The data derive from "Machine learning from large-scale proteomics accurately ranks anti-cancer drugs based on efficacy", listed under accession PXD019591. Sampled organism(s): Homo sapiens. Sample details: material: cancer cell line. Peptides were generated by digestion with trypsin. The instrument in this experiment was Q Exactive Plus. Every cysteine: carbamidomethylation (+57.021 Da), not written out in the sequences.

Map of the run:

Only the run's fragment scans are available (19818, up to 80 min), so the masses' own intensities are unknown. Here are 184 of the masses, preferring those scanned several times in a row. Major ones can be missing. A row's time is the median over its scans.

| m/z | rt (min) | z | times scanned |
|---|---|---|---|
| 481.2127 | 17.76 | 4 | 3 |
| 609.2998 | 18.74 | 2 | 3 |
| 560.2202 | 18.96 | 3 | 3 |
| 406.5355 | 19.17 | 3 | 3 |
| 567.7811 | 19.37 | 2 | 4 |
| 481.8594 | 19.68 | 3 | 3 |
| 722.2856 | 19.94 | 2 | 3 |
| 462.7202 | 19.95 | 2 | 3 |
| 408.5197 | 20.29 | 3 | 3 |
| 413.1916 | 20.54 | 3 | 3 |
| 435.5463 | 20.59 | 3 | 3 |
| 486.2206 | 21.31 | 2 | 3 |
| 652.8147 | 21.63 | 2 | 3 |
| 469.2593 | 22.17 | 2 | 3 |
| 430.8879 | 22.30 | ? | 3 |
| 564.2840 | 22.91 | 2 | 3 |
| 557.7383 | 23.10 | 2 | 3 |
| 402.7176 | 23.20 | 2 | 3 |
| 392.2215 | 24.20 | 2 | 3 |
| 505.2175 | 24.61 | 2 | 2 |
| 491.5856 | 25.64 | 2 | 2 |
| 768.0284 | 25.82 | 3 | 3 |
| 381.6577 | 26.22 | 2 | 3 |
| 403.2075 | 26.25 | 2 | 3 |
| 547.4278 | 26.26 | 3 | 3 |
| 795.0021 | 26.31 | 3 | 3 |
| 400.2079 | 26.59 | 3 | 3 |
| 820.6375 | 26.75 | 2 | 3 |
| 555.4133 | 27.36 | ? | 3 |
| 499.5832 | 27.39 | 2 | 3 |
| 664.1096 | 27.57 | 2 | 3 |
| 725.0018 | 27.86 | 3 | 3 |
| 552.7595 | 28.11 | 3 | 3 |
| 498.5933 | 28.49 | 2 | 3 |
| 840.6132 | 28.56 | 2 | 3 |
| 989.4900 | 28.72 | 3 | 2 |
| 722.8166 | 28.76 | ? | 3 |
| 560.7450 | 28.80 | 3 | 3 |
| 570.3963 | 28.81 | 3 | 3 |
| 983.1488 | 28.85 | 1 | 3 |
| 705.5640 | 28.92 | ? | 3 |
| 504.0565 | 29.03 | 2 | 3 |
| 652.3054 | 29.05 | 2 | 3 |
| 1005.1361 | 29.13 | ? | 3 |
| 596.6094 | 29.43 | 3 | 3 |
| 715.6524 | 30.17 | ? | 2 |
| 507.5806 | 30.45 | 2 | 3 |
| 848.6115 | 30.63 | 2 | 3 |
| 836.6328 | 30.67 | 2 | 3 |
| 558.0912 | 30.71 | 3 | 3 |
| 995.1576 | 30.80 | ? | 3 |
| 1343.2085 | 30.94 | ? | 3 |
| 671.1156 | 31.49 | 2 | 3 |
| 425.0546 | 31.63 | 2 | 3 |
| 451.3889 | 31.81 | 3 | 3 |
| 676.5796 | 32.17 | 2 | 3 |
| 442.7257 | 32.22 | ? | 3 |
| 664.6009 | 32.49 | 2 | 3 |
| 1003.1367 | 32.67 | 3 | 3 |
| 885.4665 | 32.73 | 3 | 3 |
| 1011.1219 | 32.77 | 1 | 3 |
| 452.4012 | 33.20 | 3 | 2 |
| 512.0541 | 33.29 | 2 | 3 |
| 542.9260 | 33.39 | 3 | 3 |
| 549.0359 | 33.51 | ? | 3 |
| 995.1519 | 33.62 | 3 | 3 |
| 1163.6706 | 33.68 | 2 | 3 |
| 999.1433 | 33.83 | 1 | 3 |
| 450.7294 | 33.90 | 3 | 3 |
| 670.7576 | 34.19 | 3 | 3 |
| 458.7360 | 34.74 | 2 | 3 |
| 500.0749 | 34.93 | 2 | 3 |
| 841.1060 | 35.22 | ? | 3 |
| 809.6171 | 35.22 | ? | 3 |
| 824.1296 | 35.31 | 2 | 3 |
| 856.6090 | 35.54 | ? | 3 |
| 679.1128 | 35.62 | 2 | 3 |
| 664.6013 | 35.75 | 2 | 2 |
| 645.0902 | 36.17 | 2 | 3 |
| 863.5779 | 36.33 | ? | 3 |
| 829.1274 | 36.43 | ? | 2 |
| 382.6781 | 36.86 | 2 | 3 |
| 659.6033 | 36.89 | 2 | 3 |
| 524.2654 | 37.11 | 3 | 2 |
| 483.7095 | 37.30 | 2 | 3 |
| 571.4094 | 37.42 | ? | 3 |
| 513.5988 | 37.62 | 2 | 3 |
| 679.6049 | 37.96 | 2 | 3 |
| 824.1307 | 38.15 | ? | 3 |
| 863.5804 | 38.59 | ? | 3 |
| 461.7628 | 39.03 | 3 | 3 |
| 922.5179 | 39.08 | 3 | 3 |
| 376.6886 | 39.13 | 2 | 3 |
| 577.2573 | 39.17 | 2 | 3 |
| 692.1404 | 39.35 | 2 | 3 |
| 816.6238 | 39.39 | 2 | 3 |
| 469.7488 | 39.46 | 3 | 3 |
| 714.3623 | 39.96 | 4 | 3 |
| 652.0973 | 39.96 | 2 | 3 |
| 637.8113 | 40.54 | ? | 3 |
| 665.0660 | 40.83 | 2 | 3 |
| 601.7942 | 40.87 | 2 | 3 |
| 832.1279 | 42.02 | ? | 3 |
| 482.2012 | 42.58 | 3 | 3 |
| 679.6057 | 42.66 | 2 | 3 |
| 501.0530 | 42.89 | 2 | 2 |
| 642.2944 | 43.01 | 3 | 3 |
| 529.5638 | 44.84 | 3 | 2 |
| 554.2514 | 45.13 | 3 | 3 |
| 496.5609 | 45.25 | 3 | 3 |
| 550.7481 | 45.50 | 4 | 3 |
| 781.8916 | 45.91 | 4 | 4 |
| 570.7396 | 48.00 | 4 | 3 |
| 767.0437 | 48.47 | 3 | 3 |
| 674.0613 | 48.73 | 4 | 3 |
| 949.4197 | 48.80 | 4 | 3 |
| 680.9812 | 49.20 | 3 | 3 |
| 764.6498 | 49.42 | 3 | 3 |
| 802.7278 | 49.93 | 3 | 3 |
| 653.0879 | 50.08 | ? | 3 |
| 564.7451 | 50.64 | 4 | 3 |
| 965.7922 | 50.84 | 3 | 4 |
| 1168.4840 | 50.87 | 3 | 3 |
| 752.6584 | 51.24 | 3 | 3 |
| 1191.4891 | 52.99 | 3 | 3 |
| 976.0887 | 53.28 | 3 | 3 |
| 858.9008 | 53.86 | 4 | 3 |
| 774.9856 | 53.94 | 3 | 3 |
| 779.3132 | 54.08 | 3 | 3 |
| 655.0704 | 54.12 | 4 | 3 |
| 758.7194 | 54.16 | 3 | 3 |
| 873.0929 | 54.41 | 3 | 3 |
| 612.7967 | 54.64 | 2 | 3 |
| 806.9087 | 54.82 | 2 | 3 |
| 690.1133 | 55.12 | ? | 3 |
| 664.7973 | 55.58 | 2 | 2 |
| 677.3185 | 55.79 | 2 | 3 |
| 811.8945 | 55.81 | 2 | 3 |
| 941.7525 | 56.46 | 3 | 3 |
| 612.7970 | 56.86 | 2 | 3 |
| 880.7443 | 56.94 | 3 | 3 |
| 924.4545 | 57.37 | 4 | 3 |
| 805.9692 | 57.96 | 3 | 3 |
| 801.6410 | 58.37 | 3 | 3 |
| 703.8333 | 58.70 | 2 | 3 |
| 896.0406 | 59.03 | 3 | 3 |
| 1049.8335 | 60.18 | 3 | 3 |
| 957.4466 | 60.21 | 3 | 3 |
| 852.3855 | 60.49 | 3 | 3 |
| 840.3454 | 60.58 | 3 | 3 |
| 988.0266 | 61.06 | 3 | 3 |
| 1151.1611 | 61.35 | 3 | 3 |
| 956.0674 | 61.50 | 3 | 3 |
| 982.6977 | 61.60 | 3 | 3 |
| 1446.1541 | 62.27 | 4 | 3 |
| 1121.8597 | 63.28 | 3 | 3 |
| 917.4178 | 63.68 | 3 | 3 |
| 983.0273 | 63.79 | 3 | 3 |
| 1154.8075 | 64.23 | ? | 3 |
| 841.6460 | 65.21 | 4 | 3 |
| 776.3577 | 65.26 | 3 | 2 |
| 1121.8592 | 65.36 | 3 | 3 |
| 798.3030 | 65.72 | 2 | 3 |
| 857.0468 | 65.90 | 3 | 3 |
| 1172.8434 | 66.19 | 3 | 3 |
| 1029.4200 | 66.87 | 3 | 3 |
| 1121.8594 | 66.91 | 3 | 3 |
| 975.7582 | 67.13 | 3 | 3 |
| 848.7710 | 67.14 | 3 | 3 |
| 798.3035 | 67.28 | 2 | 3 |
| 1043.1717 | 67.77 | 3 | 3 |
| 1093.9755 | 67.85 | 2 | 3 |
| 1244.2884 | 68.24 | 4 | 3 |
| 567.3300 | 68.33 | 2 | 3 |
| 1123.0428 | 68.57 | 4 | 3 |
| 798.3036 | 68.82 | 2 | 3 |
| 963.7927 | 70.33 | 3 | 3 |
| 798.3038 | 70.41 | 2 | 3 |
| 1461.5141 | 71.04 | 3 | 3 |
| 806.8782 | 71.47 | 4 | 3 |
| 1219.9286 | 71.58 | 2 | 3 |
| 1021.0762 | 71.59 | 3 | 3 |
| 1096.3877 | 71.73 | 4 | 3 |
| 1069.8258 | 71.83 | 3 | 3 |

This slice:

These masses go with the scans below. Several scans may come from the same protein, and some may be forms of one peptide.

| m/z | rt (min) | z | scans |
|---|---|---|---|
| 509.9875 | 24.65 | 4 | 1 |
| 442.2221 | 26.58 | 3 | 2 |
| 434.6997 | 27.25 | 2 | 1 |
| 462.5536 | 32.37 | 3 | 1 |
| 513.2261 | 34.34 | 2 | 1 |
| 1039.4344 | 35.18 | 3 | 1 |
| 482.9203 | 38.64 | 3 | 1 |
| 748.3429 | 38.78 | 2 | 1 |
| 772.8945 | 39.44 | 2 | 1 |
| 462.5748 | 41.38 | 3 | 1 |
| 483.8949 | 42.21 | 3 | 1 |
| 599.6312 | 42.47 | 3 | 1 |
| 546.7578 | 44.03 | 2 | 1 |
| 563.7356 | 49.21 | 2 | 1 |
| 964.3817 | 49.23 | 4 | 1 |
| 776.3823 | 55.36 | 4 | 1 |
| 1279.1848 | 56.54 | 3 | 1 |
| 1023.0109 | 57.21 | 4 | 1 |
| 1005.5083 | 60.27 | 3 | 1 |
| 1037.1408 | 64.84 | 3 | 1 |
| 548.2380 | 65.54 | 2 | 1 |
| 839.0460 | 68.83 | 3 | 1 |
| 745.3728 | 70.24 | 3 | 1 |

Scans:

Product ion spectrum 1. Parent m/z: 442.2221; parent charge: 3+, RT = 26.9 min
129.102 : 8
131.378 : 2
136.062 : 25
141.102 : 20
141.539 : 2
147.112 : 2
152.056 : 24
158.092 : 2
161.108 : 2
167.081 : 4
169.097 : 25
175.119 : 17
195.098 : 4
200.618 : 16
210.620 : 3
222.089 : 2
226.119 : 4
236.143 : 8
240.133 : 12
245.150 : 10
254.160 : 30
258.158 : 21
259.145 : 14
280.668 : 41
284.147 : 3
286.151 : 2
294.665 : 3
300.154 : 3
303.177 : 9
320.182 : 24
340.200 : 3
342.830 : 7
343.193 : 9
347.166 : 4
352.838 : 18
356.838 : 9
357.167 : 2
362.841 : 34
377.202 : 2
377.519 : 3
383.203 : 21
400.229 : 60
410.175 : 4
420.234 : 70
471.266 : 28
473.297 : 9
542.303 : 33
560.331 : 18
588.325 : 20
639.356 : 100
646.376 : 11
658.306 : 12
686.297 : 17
Interpreted peaks: 175.119 y1+ +R, 303.177 y3+ +GA, 400.229 y4+ +P, 200.618 y4++, 471.266 y5+ +A, 542.303 y6+ +A, 639.356 y7+ +P, 320.182 y7++, 254.160 b2+ +RP, 686.297 b6+, 158.092 y1-NH3+, 286.151 y3-NH3+, 383.203 y4-NH3+, 420.234 b4-H3PO4+, 210.620 b4-H3PO4++, 259.145 b5-H3PO4++, 588.325 b6-H3PO4+, 294.665 b6-H3PO4++, 343.193 b7-H3PO4++, 658.306 a6+, 141.102 internal-PA-CO, 169.097 internal-PA, 226.119 internal-APG, 240.133 internal-APA
Match: RPPS(ph)PAPAAPGAR
Assignment confidence: very strong
Alternatives: none

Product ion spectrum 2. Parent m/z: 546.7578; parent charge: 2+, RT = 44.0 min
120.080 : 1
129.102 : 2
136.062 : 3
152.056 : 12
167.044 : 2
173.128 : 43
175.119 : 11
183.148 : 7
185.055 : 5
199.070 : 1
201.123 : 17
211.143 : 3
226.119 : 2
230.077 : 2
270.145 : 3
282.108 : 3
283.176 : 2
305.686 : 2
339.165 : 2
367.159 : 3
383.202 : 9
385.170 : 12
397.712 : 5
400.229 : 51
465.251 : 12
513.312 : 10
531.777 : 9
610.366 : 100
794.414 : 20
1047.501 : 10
Interpreted peaks: 175.119 y1+ +R, 400.229 y3+ +PQ, 513.312 y4+ +I, 610.366 y5+ +P, 305.686 y5++, 201.123 b2+ +SL, 383.202 y3-NH3+, 794.414 y7-H3PO4+, 397.712 y7-H3PO4++, 270.145 b3-H3PO4+, 385.170 b4-H3PO4+, 173.128 a2+, 183.148 internal-PI-CO, 211.143 internal-PI, 226.119 internal-PQ
Match: SLS(ph)DPIPQR
Assignment confidence: very strong
Alternatives: none

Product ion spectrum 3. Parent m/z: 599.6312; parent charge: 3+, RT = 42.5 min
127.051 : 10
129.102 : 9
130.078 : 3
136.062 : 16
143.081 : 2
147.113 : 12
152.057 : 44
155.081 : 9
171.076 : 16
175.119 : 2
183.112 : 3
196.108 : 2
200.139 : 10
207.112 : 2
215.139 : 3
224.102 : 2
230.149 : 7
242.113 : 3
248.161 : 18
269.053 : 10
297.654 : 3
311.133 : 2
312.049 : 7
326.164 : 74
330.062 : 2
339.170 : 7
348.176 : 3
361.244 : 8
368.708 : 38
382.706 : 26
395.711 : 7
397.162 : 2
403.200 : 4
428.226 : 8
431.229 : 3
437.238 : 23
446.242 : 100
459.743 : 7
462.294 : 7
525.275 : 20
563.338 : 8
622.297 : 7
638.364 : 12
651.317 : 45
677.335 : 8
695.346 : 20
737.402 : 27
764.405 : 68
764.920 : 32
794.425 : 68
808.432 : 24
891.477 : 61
Interpreted peaks: 147.113 y1+ +K, 248.161 y2+ +T, 361.244 y3+ +L, 462.294 y4+ +T, 563.338 y5+ +T, 737.402 y7+ +SS, 794.425 y8+ +G, 891.477 y9+ +P, 446.242 y9++, 764.920 y15++, 269.053 b2+ +TS(ph), 397.162 b7++, 129.102 y1-H2O+, 230.149 y2-H2O+, 437.238 y9-H2O++, 171.076 b2-H3PO4+, 695.346 b7-H3PO4+, 348.176 b7-H3PO4++, 808.432 b8-H3PO4+, 525.275 b11-H3PO4++, 155.081 internal-PG, 215.139 internal-TL, 224.102 internal-PGS-H2O, 242.113 internal-PGS, 428.226 internal-GRVD, 638.364 internal-PGRVDL
Match: TS(ph)PGRVDLPGSSTTLTK
Assignment confidence: very strong
Alternatives: none

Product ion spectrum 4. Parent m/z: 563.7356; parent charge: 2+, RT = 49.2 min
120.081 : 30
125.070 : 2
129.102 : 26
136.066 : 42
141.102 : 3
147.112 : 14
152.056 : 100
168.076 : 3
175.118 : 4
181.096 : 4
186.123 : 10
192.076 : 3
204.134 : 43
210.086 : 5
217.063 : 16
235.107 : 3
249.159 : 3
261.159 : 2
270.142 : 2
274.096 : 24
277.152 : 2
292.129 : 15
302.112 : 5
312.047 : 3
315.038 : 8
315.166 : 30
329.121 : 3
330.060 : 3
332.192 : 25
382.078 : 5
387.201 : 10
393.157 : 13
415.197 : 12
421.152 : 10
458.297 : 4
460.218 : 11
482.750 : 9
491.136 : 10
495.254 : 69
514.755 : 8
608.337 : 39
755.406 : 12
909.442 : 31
Interpreted peaks: 147.112 y1+ +K, 204.134 y2+ +G, 332.192 y3+ +Q, 495.254 y4+ +Y, 608.337 y5+ +I, 755.406 y6+ +F, 315.038 b2+ +M(ox)S(ph), 129.102 y1-H2O+, 186.123 y2-H2O+, 315.166 y3-NH3+, 217.063 b2-H3PO4+, 421.152 b4-H3PO4+, 249.159 internal-IY-CO, 261.159 internal-FI, 277.152 internal-IY, 292.129 internal-YQ, 120.081 imm. F
Match: M(ox)S(ph)GFIYQGK
Assignment confidence: very strong
Alternatives: none

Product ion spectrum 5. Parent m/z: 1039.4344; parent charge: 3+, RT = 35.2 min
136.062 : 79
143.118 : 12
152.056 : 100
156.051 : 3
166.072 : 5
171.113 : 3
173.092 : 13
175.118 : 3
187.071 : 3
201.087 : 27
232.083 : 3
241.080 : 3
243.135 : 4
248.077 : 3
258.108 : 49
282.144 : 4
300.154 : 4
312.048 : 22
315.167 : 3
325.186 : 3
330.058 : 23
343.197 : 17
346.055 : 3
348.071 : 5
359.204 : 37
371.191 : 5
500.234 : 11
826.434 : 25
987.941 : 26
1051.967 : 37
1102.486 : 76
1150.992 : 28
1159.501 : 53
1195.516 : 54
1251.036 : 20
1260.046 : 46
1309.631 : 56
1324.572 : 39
Interpreted peaks: 175.118 y1+ +R, 359.204 y3+ +PS, 201.087 b2+ +AE, 258.108 b3+ +G, 371.191 b4+ +L, 500.234 b5+ +E, 826.434 y8-H3PO4+, 1309.631 y12-H3PO4+, 987.941 y18-H3PO4++, 1051.967 y20-H3PO4++, 1102.486 y21-H3PO4++, 1195.516 y23-H3PO4++, 1260.046 y24-H3PO4++, 1324.572 y25-H3PO4++, 173.092 a2+, 343.197 a4+, 143.118 internal-GL-CO, 171.113 internal-GL, 187.071 internal-EG, 243.135 internal-LE, 282.144 internal-EGL-H2O, 300.154 internal-EGL
Match: AEGLEEADTGASGCHSHPEEQPTSIS(ph)PSR
Assignment confidence: moderate
Alternatives: AEGLEEADTGASGCHSHPEEQPTS(ph)ISPSR - very weak; AEGLEEADTGASGCHSHPEEQPT(ph)SISPSR - very weak

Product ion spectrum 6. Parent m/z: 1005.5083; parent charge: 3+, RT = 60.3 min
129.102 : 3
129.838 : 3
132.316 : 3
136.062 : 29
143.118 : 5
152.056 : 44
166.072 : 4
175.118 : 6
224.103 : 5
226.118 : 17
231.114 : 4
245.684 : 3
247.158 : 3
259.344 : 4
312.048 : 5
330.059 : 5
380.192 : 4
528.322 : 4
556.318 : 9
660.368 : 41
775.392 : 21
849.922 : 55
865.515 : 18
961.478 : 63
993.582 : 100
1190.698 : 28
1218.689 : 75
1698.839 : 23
Interpreted peaks: 175.118 y1+ +R, 660.368 y6+, 775.392 y7+ +D, 961.478 y8+ +W, 556.318 b5+, 865.515 b8+ +PVL, 993.582 b9+ +Q, 1218.689 b11+ +PQ, 1698.839 y16-H3PO4+, 849.922 y16-H3PO4++, 143.118 a2+, 528.322 a5+, 1190.698 a11+, 226.118 internal-QP, 380.192 internal-PQPG
Match: AVQTRPVLQPQPGSLNS(ph)SIWDGSEVLR
Assignment confidence: very weak
Alternatives: AVQTRPVLQPQPGSLNSS(ph)IWDGSEVLR - very weak; AVQTRPVLQPQPGS(ph)LNSSIWDGSEVLR - very weak

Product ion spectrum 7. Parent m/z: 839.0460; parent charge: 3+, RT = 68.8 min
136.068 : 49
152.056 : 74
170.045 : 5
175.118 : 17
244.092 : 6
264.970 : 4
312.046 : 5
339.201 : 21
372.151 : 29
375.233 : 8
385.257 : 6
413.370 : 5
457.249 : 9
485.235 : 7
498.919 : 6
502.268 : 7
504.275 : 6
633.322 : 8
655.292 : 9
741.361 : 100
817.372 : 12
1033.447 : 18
Interpreted peaks: 175.118 y1+ +R, 375.233 y3+ +SI, 504.275 y4+ +E, 633.322 y5+ +E, 244.092 b2+ +NE, 372.151 b3+ +Q, 485.235 b4+ +L, 817.372 y7-H3PO4+, 1033.447 y9-H3PO4+, 339.201 internal-QLP, 502.268 internal-PLQY
Match: NEQLPLQYLADVDTS(ph)DEESIR
Assignment confidence: moderate
Alternatives: NEQLPLQYLADVDT(ph)SDEESIR - very weak

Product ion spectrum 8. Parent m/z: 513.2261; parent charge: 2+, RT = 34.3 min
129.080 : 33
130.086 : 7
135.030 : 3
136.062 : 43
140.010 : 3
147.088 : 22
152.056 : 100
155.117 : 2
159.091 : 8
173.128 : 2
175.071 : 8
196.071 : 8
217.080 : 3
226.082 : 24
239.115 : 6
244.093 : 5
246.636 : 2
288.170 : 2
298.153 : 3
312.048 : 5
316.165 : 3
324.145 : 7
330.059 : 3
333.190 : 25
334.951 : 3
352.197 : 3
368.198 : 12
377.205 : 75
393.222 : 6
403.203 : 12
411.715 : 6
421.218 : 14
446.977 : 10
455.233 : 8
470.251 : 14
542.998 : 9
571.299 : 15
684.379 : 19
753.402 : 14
Interpreted peaks: 333.190 y2+ +WK, 470.251 y3+ +H, 571.299 y4+ +T, 684.379 y5+ +L, 175.071 b2+ +SS, 130.086 y1-NH3+, 316.165 y2-NH3+, 753.402 y6-H3PO4+, 377.205 y6-H3PO4++, 244.093 b3-H3PO4+, 352.197 internal-LTH, 159.091 imm. W
Match: SSS(ph)LTHWK
Assignment confidence: very strong
Alternatives: none

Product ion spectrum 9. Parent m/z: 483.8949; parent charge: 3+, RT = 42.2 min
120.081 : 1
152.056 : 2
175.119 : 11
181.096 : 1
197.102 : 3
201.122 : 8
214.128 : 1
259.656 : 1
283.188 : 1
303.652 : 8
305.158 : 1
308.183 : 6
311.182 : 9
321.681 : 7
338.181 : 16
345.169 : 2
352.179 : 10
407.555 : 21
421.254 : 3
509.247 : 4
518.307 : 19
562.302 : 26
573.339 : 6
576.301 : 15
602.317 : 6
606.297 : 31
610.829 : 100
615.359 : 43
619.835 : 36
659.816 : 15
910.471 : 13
Interpreted peaks: 175.119 y1+ +R, 421.254 y3+ +VF, 518.307 y4+ +P, 259.656 y4++, 615.359 y5+ +P, 308.183 y5++, 659.816 y11++, 305.158 y2-NH3+, 910.471 y8-H3PO4+, 562.302 y10-H3PO4++, 610.829 y11-H3PO4++, 214.128 internal-GR, 311.182 internal-PGR, 120.081 imm. F
Match: MPGRPES(ph)PPVFR
Assignment confidence: very strong
Alternatives: none

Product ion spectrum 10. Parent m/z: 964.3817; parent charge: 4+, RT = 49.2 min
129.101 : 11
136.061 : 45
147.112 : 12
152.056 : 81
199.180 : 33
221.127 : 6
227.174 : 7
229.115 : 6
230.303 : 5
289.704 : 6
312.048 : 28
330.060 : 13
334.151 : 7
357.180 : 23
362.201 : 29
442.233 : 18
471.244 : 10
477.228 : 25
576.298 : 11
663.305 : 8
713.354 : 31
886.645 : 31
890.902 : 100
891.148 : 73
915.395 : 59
Interpreted peaks: 147.112 y1+ +K, 362.201 y3+ +SQ, 477.228 y4+ +D, 576.298 y5+ +V, 713.354 y6+ +H, 357.180 y6++, 442.233 y8++ +GI, 227.174 b2+ +IL, 471.244 b4+ +DE, 129.101 y1-H2O+, 663.305 y12-H3PO4++, 199.180 a2+
Match: ILDELDKDDS(ph)THESLS(ph)QESES(ph)EEDGIHVDSQK
Assignment confidence: very weak
Alternatives: ILDELDKDDS(ph)THES(ph)LSQESES(ph)EEDGIHVDSQK - very weak; ILDELDKDDSTHES(ph)LS(ph)QESES(ph)EEDGIHVDSQK - very weak; ILDELDKDDSTHESLS(ph)QES(ph)ES(ph)EEDGIHVDSQK - very weak

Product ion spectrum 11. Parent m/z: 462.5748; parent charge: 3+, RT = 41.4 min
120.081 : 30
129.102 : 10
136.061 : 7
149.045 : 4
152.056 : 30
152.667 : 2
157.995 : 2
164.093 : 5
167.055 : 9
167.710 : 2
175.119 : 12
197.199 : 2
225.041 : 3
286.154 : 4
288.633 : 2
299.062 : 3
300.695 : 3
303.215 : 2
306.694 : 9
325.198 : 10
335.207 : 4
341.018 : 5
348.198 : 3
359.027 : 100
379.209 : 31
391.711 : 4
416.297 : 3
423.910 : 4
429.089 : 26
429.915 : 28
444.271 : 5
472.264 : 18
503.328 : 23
Interpreted peaks: 175.119 y1+ +R, 303.215 y2+ +K, 416.297 y3+ +L, 503.328 y4+ +S, 300.695 y5++ +P, 325.198 b3+ +RPA, 472.264 b4+ +F, 335.207 y6-H3PO4++, 444.271 a4+, 429.915 p-H3PO4+++, 120.081 imm. F
Match: RPAFFS(ph)PSLKR
Assignment confidence: very strong
Alternatives: none

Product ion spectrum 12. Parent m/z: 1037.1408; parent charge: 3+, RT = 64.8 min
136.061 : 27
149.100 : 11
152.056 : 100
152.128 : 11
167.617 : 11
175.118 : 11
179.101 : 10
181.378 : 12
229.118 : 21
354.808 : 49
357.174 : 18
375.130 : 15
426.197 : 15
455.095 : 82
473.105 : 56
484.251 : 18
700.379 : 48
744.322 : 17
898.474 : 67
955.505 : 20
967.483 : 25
Interpreted peaks: 175.118 y1+ +R, 700.379 y8+, 898.474 y10+ +PT, 229.118 b2+ +(ac)-SV, 357.174 b3+ +Q, 967.483 y11-H3PO4+, 484.251 y11-H3PO4++, 426.197 b4-H2O+, 744.322 b8-H2O+
Match: (ac)-SVQSSSGSLEGPPSWSQLSTS(ph)PTPGSAAAAR
Assignment confidence: weak
Alternatives: none

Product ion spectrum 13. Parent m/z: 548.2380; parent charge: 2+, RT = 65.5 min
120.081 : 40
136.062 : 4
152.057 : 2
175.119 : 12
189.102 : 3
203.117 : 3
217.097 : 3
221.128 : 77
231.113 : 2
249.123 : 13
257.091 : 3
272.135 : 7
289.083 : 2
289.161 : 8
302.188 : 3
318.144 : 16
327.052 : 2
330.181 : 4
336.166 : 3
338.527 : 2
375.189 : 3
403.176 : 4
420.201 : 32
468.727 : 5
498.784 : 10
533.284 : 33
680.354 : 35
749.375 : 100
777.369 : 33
Interpreted peaks: 175.119 y1+ +R, 289.161 y2+ +N, 420.201 y3+ +M, 533.284 y4+ +L, 680.354 y5+ +F, 249.123 b2+ +TF, 272.135 y2-NH3+, 403.176 y3-NH3+, 749.375 y6-H3PO4+, 375.189 y6-H3PO4++, 231.113 b2-H2O+, 318.144 b3-H3PO4+, 221.128 a2+, 120.081 imm. F
Match: TFS(ph)FLMNR
Assignment confidence: very strong
Alternatives: none

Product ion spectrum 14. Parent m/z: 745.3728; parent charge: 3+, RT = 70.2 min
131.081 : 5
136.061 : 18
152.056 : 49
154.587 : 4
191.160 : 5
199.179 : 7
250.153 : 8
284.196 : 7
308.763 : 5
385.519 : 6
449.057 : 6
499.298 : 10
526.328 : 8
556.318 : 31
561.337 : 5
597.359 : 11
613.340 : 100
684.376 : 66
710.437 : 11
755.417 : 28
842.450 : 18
Interpreted peaks: 499.298 y5+, 250.153 y5++, 556.318 y6+ +G, 613.340 y7+ +G, 684.376 y8+ +A, 755.417 y9+ +A, 842.450 y10+ +S, 284.196 b3+ +LLG, 526.328 b5+ +LE, 710.437 b7+ +LA, 199.179 a2+
Match: LLGLELALS(ph)SDAESAAGGPAGVR
Assignment confidence: weak
Alternatives: LLGLELALSS(ph)DAESAAGGPAGVR - weak

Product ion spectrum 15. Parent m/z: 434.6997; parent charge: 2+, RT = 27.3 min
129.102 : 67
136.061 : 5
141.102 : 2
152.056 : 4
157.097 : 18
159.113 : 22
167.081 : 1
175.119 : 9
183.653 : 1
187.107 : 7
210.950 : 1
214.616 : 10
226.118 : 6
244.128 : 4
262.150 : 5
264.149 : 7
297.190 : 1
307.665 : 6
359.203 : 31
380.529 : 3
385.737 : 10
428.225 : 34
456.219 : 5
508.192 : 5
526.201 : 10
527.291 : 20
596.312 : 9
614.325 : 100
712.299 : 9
Interpreted peaks: 175.119 y1+ +R, 262.150 y2+ +S, 359.203 y3+ +P, 526.201 y4+ +S(ph), 712.299 y6+ +SV, 157.097 b2+ +GV, 244.128 b3+ +S, 428.225 y4-H3PO4+, 508.192 y4-H2O+, 214.616 y4-H3PO4++, 527.291 y5-H3PO4+, 264.149 y5-H3PO4++, 614.325 y6-H3PO4+, 307.665 y6-H3PO4++, 226.118 b3-H2O+, 129.102 a2+, 159.113 internal-VS-CO, 187.107 internal-VS
Match: GVSVS(ph)PSR
Assignment confidence: very strong
Alternatives: none

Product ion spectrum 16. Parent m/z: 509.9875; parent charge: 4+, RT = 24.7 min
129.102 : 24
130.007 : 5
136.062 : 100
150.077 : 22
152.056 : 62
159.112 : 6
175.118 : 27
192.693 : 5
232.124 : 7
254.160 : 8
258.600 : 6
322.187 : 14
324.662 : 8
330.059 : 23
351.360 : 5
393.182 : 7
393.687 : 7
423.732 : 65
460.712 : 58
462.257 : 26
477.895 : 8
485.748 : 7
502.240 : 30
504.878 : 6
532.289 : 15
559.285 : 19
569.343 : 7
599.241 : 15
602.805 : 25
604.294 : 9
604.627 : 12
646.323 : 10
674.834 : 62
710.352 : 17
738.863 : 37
Interpreted peaks: 175.118 y1+ +R, 532.289 y4+ +PPY, 423.732 y7++ +ASR, 559.285 y10++ +VGD, 602.805 y11++ +S, 646.323 y12++ +S, 674.834 y13++ +G, 710.352 y14++ +A, 738.863 y15++ +G, 232.124 b4-H3PO4++, 324.662 b7-H3PO4++
Match: KS(ph)QHGAGSSVGDASRPPYR
Assignment confidence: very strong
Alternatives: none

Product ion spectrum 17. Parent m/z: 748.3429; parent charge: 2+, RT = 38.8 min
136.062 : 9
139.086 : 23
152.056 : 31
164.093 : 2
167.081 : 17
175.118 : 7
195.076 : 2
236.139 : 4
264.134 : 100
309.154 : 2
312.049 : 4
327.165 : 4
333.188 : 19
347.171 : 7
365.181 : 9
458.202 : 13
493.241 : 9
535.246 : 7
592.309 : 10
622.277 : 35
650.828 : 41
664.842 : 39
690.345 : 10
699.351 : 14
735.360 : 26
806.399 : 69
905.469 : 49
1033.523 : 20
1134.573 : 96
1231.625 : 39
Interpreted peaks: 175.118 y1+ +R, 333.188 y3+ +SA, 535.246 y5+ +SD, 622.277 y6+ +S, 735.360 y7+ +I, 806.399 y8+ +A, 905.469 y9+ +V, 1033.523 y10+ +Q, 1134.573 y11+ +T, 1231.625 y12+ +P, 664.842 y13++ +P, 167.081 b2-H3PO4+, 264.134 b3-H3PO4+, 365.181 b4-H3PO4+, 493.241 b5-H3PO4+, 592.309 b6-H3PO4+, 699.351 p-H3PO4++, 309.154 internal-PTQ-H2O, 327.165 internal-PTQ
Match: S(ph)PPTQVAISSDSAR
Assignment confidence: very strong
Alternatives: none

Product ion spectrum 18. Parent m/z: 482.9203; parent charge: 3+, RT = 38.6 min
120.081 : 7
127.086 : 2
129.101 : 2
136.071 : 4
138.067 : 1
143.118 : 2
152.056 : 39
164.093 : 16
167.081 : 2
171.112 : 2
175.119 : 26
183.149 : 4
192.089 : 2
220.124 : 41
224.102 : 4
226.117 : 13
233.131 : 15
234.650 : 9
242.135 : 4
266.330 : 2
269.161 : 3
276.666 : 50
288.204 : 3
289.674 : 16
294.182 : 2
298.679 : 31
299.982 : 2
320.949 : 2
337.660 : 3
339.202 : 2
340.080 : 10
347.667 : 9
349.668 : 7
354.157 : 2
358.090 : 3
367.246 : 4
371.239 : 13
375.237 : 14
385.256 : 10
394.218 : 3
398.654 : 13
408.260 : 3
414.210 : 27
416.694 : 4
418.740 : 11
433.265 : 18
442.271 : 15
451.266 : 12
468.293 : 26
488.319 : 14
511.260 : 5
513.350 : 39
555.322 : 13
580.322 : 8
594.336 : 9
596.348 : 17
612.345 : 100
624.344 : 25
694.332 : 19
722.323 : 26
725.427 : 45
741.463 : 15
Interpreted peaks: 175.119 y1+ +R, 371.239 y3+ +PV, 468.293 y4+ +P, 234.650 y4++, 555.322 y5+ +S, 612.345 y6+ +G, 725.427 y7+ +I, 722.323 b6+, 451.266 y4-NH3+, 269.161 y5-H2O++, 594.336 y6-H2O+, 164.093 b3-H2O++, 414.210 b4-H3PO4+, 511.260 b5-H3PO4+, 624.344 b6-H3PO4+, 694.332 a6+, 143.118 internal-IG-CO, 171.112 internal-IG, 294.182 internal-PPV
Match: RSTS(ph)PIIGSPPVR
Assignment confidence: moderate
Alternatives: RS(ph)TSPIIGSPPVR - very weak; RST(ph)SPIIGSPPVR - very weak

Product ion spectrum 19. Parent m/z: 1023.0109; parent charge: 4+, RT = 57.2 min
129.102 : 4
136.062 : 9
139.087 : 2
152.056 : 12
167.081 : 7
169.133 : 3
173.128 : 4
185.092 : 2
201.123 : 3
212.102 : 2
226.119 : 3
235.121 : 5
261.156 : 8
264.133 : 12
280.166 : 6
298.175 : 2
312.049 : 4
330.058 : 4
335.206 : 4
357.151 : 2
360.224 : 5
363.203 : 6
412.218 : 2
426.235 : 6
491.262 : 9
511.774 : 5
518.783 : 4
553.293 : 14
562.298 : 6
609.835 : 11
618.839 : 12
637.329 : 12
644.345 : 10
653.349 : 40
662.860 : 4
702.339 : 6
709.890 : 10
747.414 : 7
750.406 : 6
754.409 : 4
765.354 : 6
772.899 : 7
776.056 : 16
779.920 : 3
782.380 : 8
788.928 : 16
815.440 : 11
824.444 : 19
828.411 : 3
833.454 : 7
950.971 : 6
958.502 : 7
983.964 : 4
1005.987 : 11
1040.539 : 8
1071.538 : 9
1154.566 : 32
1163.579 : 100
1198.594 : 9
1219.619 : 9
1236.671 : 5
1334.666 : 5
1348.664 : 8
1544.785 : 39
Interpreted peaks: 261.156 y2+ +NK, 360.224 y3+ +V, 637.329 y5+ +NY, 958.502 y8+ +HAI, 1219.619 y10+ +FN, 1348.664 y11+ +E, 1544.785 y13+ +PV, 772.899 y13++, 950.971 y16++ +NNQ, 1071.538 y18++ +LQ, 1163.579 y20++ +PS, 776.056 y20+++, 129.102 y1-H2O+, 828.411 y14-NH3++, 1005.987 y17-H2O++, 1154.566 y20-H2O++, 167.081 b2-H3PO4+, 264.133 b3-H3PO4+, 363.203 b4-H3PO4+, 491.262 b5-H3PO4+, 511.774 b10-H3PO4++, 562.298 b11-H3PO4++, 1236.671 b12-H3PO4+, 618.839 b12-H3PO4++, 702.339 b13-H2O++, 747.414 b15-H3PO4++, 833.454 b17-H3PO4++, 173.128 internal-VT-CO, 185.092 internal-PS, 201.123 internal-VT, 226.119 internal-QP, 280.166 internal-TPV-H2O, 298.175 internal-TPV, 357.151 internal-QNN, 426.235 internal-PSLQ
Match: S(ph)PPVQPHTPVTISLGTAPSLQNNQPVEFNHAINYVNK
Assignment confidence: moderate
Alternatives: SPPVQPHT(ph)PVTISLGTAPSLQNNQPVEFNHAINYVNK - very weak

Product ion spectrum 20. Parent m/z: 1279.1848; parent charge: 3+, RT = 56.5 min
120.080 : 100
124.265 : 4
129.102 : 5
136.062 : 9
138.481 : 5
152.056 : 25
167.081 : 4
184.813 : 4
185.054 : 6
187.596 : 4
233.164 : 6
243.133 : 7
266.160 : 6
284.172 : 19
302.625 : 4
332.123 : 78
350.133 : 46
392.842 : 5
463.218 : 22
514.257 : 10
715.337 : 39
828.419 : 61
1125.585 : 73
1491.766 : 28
Interpreted peaks: 284.172 y2+ +HK, 514.257 y4+ +TE, 715.337 y6+ +SN, 828.419 y7+ +L, 1125.585 y10+ +PSI, 350.133 b3+ +DSF, 463.218 b4+ +I, 129.102 y1-H2O+, 266.160 y2-H2O+, 1491.766 y14-H3PO4+, 185.054 b2-H2O+, 332.123 b3-H2O+, 243.133 internal-IE, 120.080 imm. F
Match: DSFIENS(ph)S(ph)SNCTSGSSKPNSPSIS(ph)PSILSNTEHK
Assignment confidence: very weak
Alternatives: DSFIENS(ph)SS(ph)NCTSGSSKPNSPSIS(ph)PSILSNTEHK - very weak; DSFIENSS(ph)S(ph)NCTSGSSKPNSPSIS(ph)PSILSNTEHK - very weak

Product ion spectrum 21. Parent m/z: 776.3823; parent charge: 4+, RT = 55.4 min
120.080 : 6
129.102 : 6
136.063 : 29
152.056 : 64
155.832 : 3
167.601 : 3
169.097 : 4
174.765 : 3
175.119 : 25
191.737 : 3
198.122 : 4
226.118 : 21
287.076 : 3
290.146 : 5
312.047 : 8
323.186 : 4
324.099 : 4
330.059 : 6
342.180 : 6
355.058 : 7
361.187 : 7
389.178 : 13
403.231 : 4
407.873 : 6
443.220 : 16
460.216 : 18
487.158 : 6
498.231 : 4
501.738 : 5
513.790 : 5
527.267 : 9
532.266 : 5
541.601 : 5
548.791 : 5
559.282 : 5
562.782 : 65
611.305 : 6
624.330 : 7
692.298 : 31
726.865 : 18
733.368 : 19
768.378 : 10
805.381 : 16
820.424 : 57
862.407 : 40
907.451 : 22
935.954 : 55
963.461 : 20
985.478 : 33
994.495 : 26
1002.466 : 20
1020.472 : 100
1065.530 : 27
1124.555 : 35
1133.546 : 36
Interpreted peaks: 175.119 y1+ +R, 290.146 y2+ +D, 403.231 y3+ +L, 532.266 y4+ +E, 692.298 y5+ +C, 805.381 y6+ +L, 862.407 y7+ +G, 963.461 y8+ +T, 1020.472 y9+ +G, 1133.546 y10+ +L, 443.220 b8++, 527.267 b10++ +PA, 1124.555 b11+ +A, 562.782 b11++, 611.305 b12++ +P, 407.873 b12+++, 733.368 b14++ +PF, 907.451 b18++, 935.954 b19++ +G, 985.478 b20++ +V, 1002.466 y9-H2O+, 501.738 y9-H2O++, 323.186 b3-H3PO4+, 513.790 b11-H3PO4++, 768.378 b15-NH3++, 169.097 internal-PA, 342.180 internal-PPF, 120.080 imm. F
Match: PRS(ph)PKPAAPAAPPFSSSSGVLGTGLCELDR
Assignment confidence: very strong
Alternatives: none

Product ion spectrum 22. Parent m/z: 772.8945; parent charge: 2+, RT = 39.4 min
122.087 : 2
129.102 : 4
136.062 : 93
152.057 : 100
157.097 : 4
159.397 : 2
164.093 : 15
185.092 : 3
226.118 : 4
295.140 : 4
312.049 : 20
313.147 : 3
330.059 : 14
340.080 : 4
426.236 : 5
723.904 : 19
Interpreted peaks: 185.092 b2+ +SP, 313.147 b3+ +Q, 426.236 b4+ +L, 129.102 y1-H2O+, 295.140 b3-H2O+, 157.097 a2+, 723.904 p-H3PO4++
Match: SPQLSLS(ph)PRPASPK
Assignment confidence: very weak
Alternatives: SPQLSLSPRPAS(ph)PK - very weak; SPQLS(ph)LSPRPASPK - very weak

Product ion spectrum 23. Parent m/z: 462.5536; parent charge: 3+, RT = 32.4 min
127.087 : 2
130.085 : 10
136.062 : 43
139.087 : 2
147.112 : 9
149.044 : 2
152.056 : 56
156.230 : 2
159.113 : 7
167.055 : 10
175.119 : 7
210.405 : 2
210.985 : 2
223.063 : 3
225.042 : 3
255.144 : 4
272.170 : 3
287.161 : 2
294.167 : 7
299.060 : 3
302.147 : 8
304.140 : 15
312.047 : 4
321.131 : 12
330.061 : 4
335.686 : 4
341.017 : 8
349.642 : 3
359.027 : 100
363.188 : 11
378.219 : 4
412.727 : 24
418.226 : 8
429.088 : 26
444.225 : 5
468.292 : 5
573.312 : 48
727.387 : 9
Interpreted peaks: 175.119 y1+ +R, 272.170 y2+ +P, 573.312 y5+ +PGF, 287.161 y5++, 335.686 y6++ +P, 727.387 y7+ +G, 294.167 b2+ +RH, 255.144 y2-NH3+, 363.188 b3-H3PO4+, 321.131 b5-H2O++, 349.642 b6-H2O++, 302.147 internal-PGF
Match: RHS(ph)PTGPPGFPR
Assignment confidence: strong
Alternatives: RHSPT(ph)GPPGFPR - very weak

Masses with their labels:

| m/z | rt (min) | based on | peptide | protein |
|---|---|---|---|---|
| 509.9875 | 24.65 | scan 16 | KS(ph)QHGAGSSVGDASRPPYR | BCR |
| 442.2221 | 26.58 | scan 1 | RPPS(ph)PAPAAPGAR | YRDC |
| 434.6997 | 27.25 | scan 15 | GVSVS(ph)PSR | ZC3H18 |
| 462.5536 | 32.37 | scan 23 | RHS(ph)PTGPPGFPR (site uncertain) | RBM10 |
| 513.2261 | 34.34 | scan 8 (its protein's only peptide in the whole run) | SSS(ph)LTHWK | LAMTOR1 (rests on one peptide) |
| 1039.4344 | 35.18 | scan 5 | AEGLEEADTGASGCHSHPEEQPTSIS(ph)PSR (site uncertain) | MLPH |
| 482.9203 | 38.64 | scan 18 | RSTS(ph)PIIGSPPVR (site uncertain) | PATL1 |
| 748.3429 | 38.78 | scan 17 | S(ph)PPTQVAISSDSAR | CCDC9B |
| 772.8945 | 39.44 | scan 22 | SPQLSLS(ph)PRPASPK (only a guess) | WIZ, if the peptide is right |
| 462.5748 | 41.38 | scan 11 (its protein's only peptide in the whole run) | RPAFFS(ph)PSLKR | KIAA0930 (rests on one peptide) |
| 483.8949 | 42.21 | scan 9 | MPGRPES(ph)PPVFR | KANK2 |
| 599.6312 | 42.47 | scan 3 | TS(ph)PGRVDLPGSSTTLTK | SORBS2 |
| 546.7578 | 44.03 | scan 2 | SLS(ph)DPIPQR | ARHGEF17 |
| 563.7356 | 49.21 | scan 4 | M(ox)S(ph)GFIYQGK | ARHGEF6 (or a close relative) |
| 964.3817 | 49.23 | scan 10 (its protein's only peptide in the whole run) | ILDELDKDDS(ph)THESLS(ph)QESES(ph)EEDGIHVDSQK (only a guess) | RPAP3, if the peptide is right (rests on one peptide) |
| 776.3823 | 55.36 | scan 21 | PRS(ph)PKPAAPAAPPFSSSSGVLGTGLCELDR | TGFB1I1 |
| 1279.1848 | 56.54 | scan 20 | DSFIENS(ph)S(ph)SNCTSGSSKPNSPSIS(ph)PSILSNTEHK (only a guess) | ATXN2, if the peptide is right |
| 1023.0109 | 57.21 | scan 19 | S(ph)PPVQPHTPVTISLGTAPSLQNNQPVEFNHAINYVNK (site uncertain) | SIN3A |
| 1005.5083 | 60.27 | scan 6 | AVQTRPVLQPQPGSLNS(ph)SIWDGSEVLR (site uncertain) | PATL1 |
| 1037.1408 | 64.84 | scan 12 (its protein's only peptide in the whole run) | (ac)-SVQSSSGSLEGPPSWSQLSTS(ph)PTPGSAAAAR (uncertain) | TLK1, if the peptide is right (rests on one peptide) |
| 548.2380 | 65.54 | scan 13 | TFS(ph)FLMNR | ARHGEF28 |
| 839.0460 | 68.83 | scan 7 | NEQLPLQYLADVDTS(ph)DEESIR (site uncertain) | MLPH |
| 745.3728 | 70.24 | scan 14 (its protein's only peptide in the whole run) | LLGLELALS(ph)SDAESAAGGPAGVR (site uncertain) | MTCL2 (rests on one peptide) |

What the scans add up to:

- Scans 5 and 7: 2 peptides of Melanophilin (MLPH, Q9BV36). These scans cover residues 241-269 and 300-320 of its 600 residues.
- Scans 6 and 18: 2 peptides of Protein PAT1 homolog 1 (PATL1, Q86TB9). These scans cover residues 107-133 and 176-188 of its 770 residues.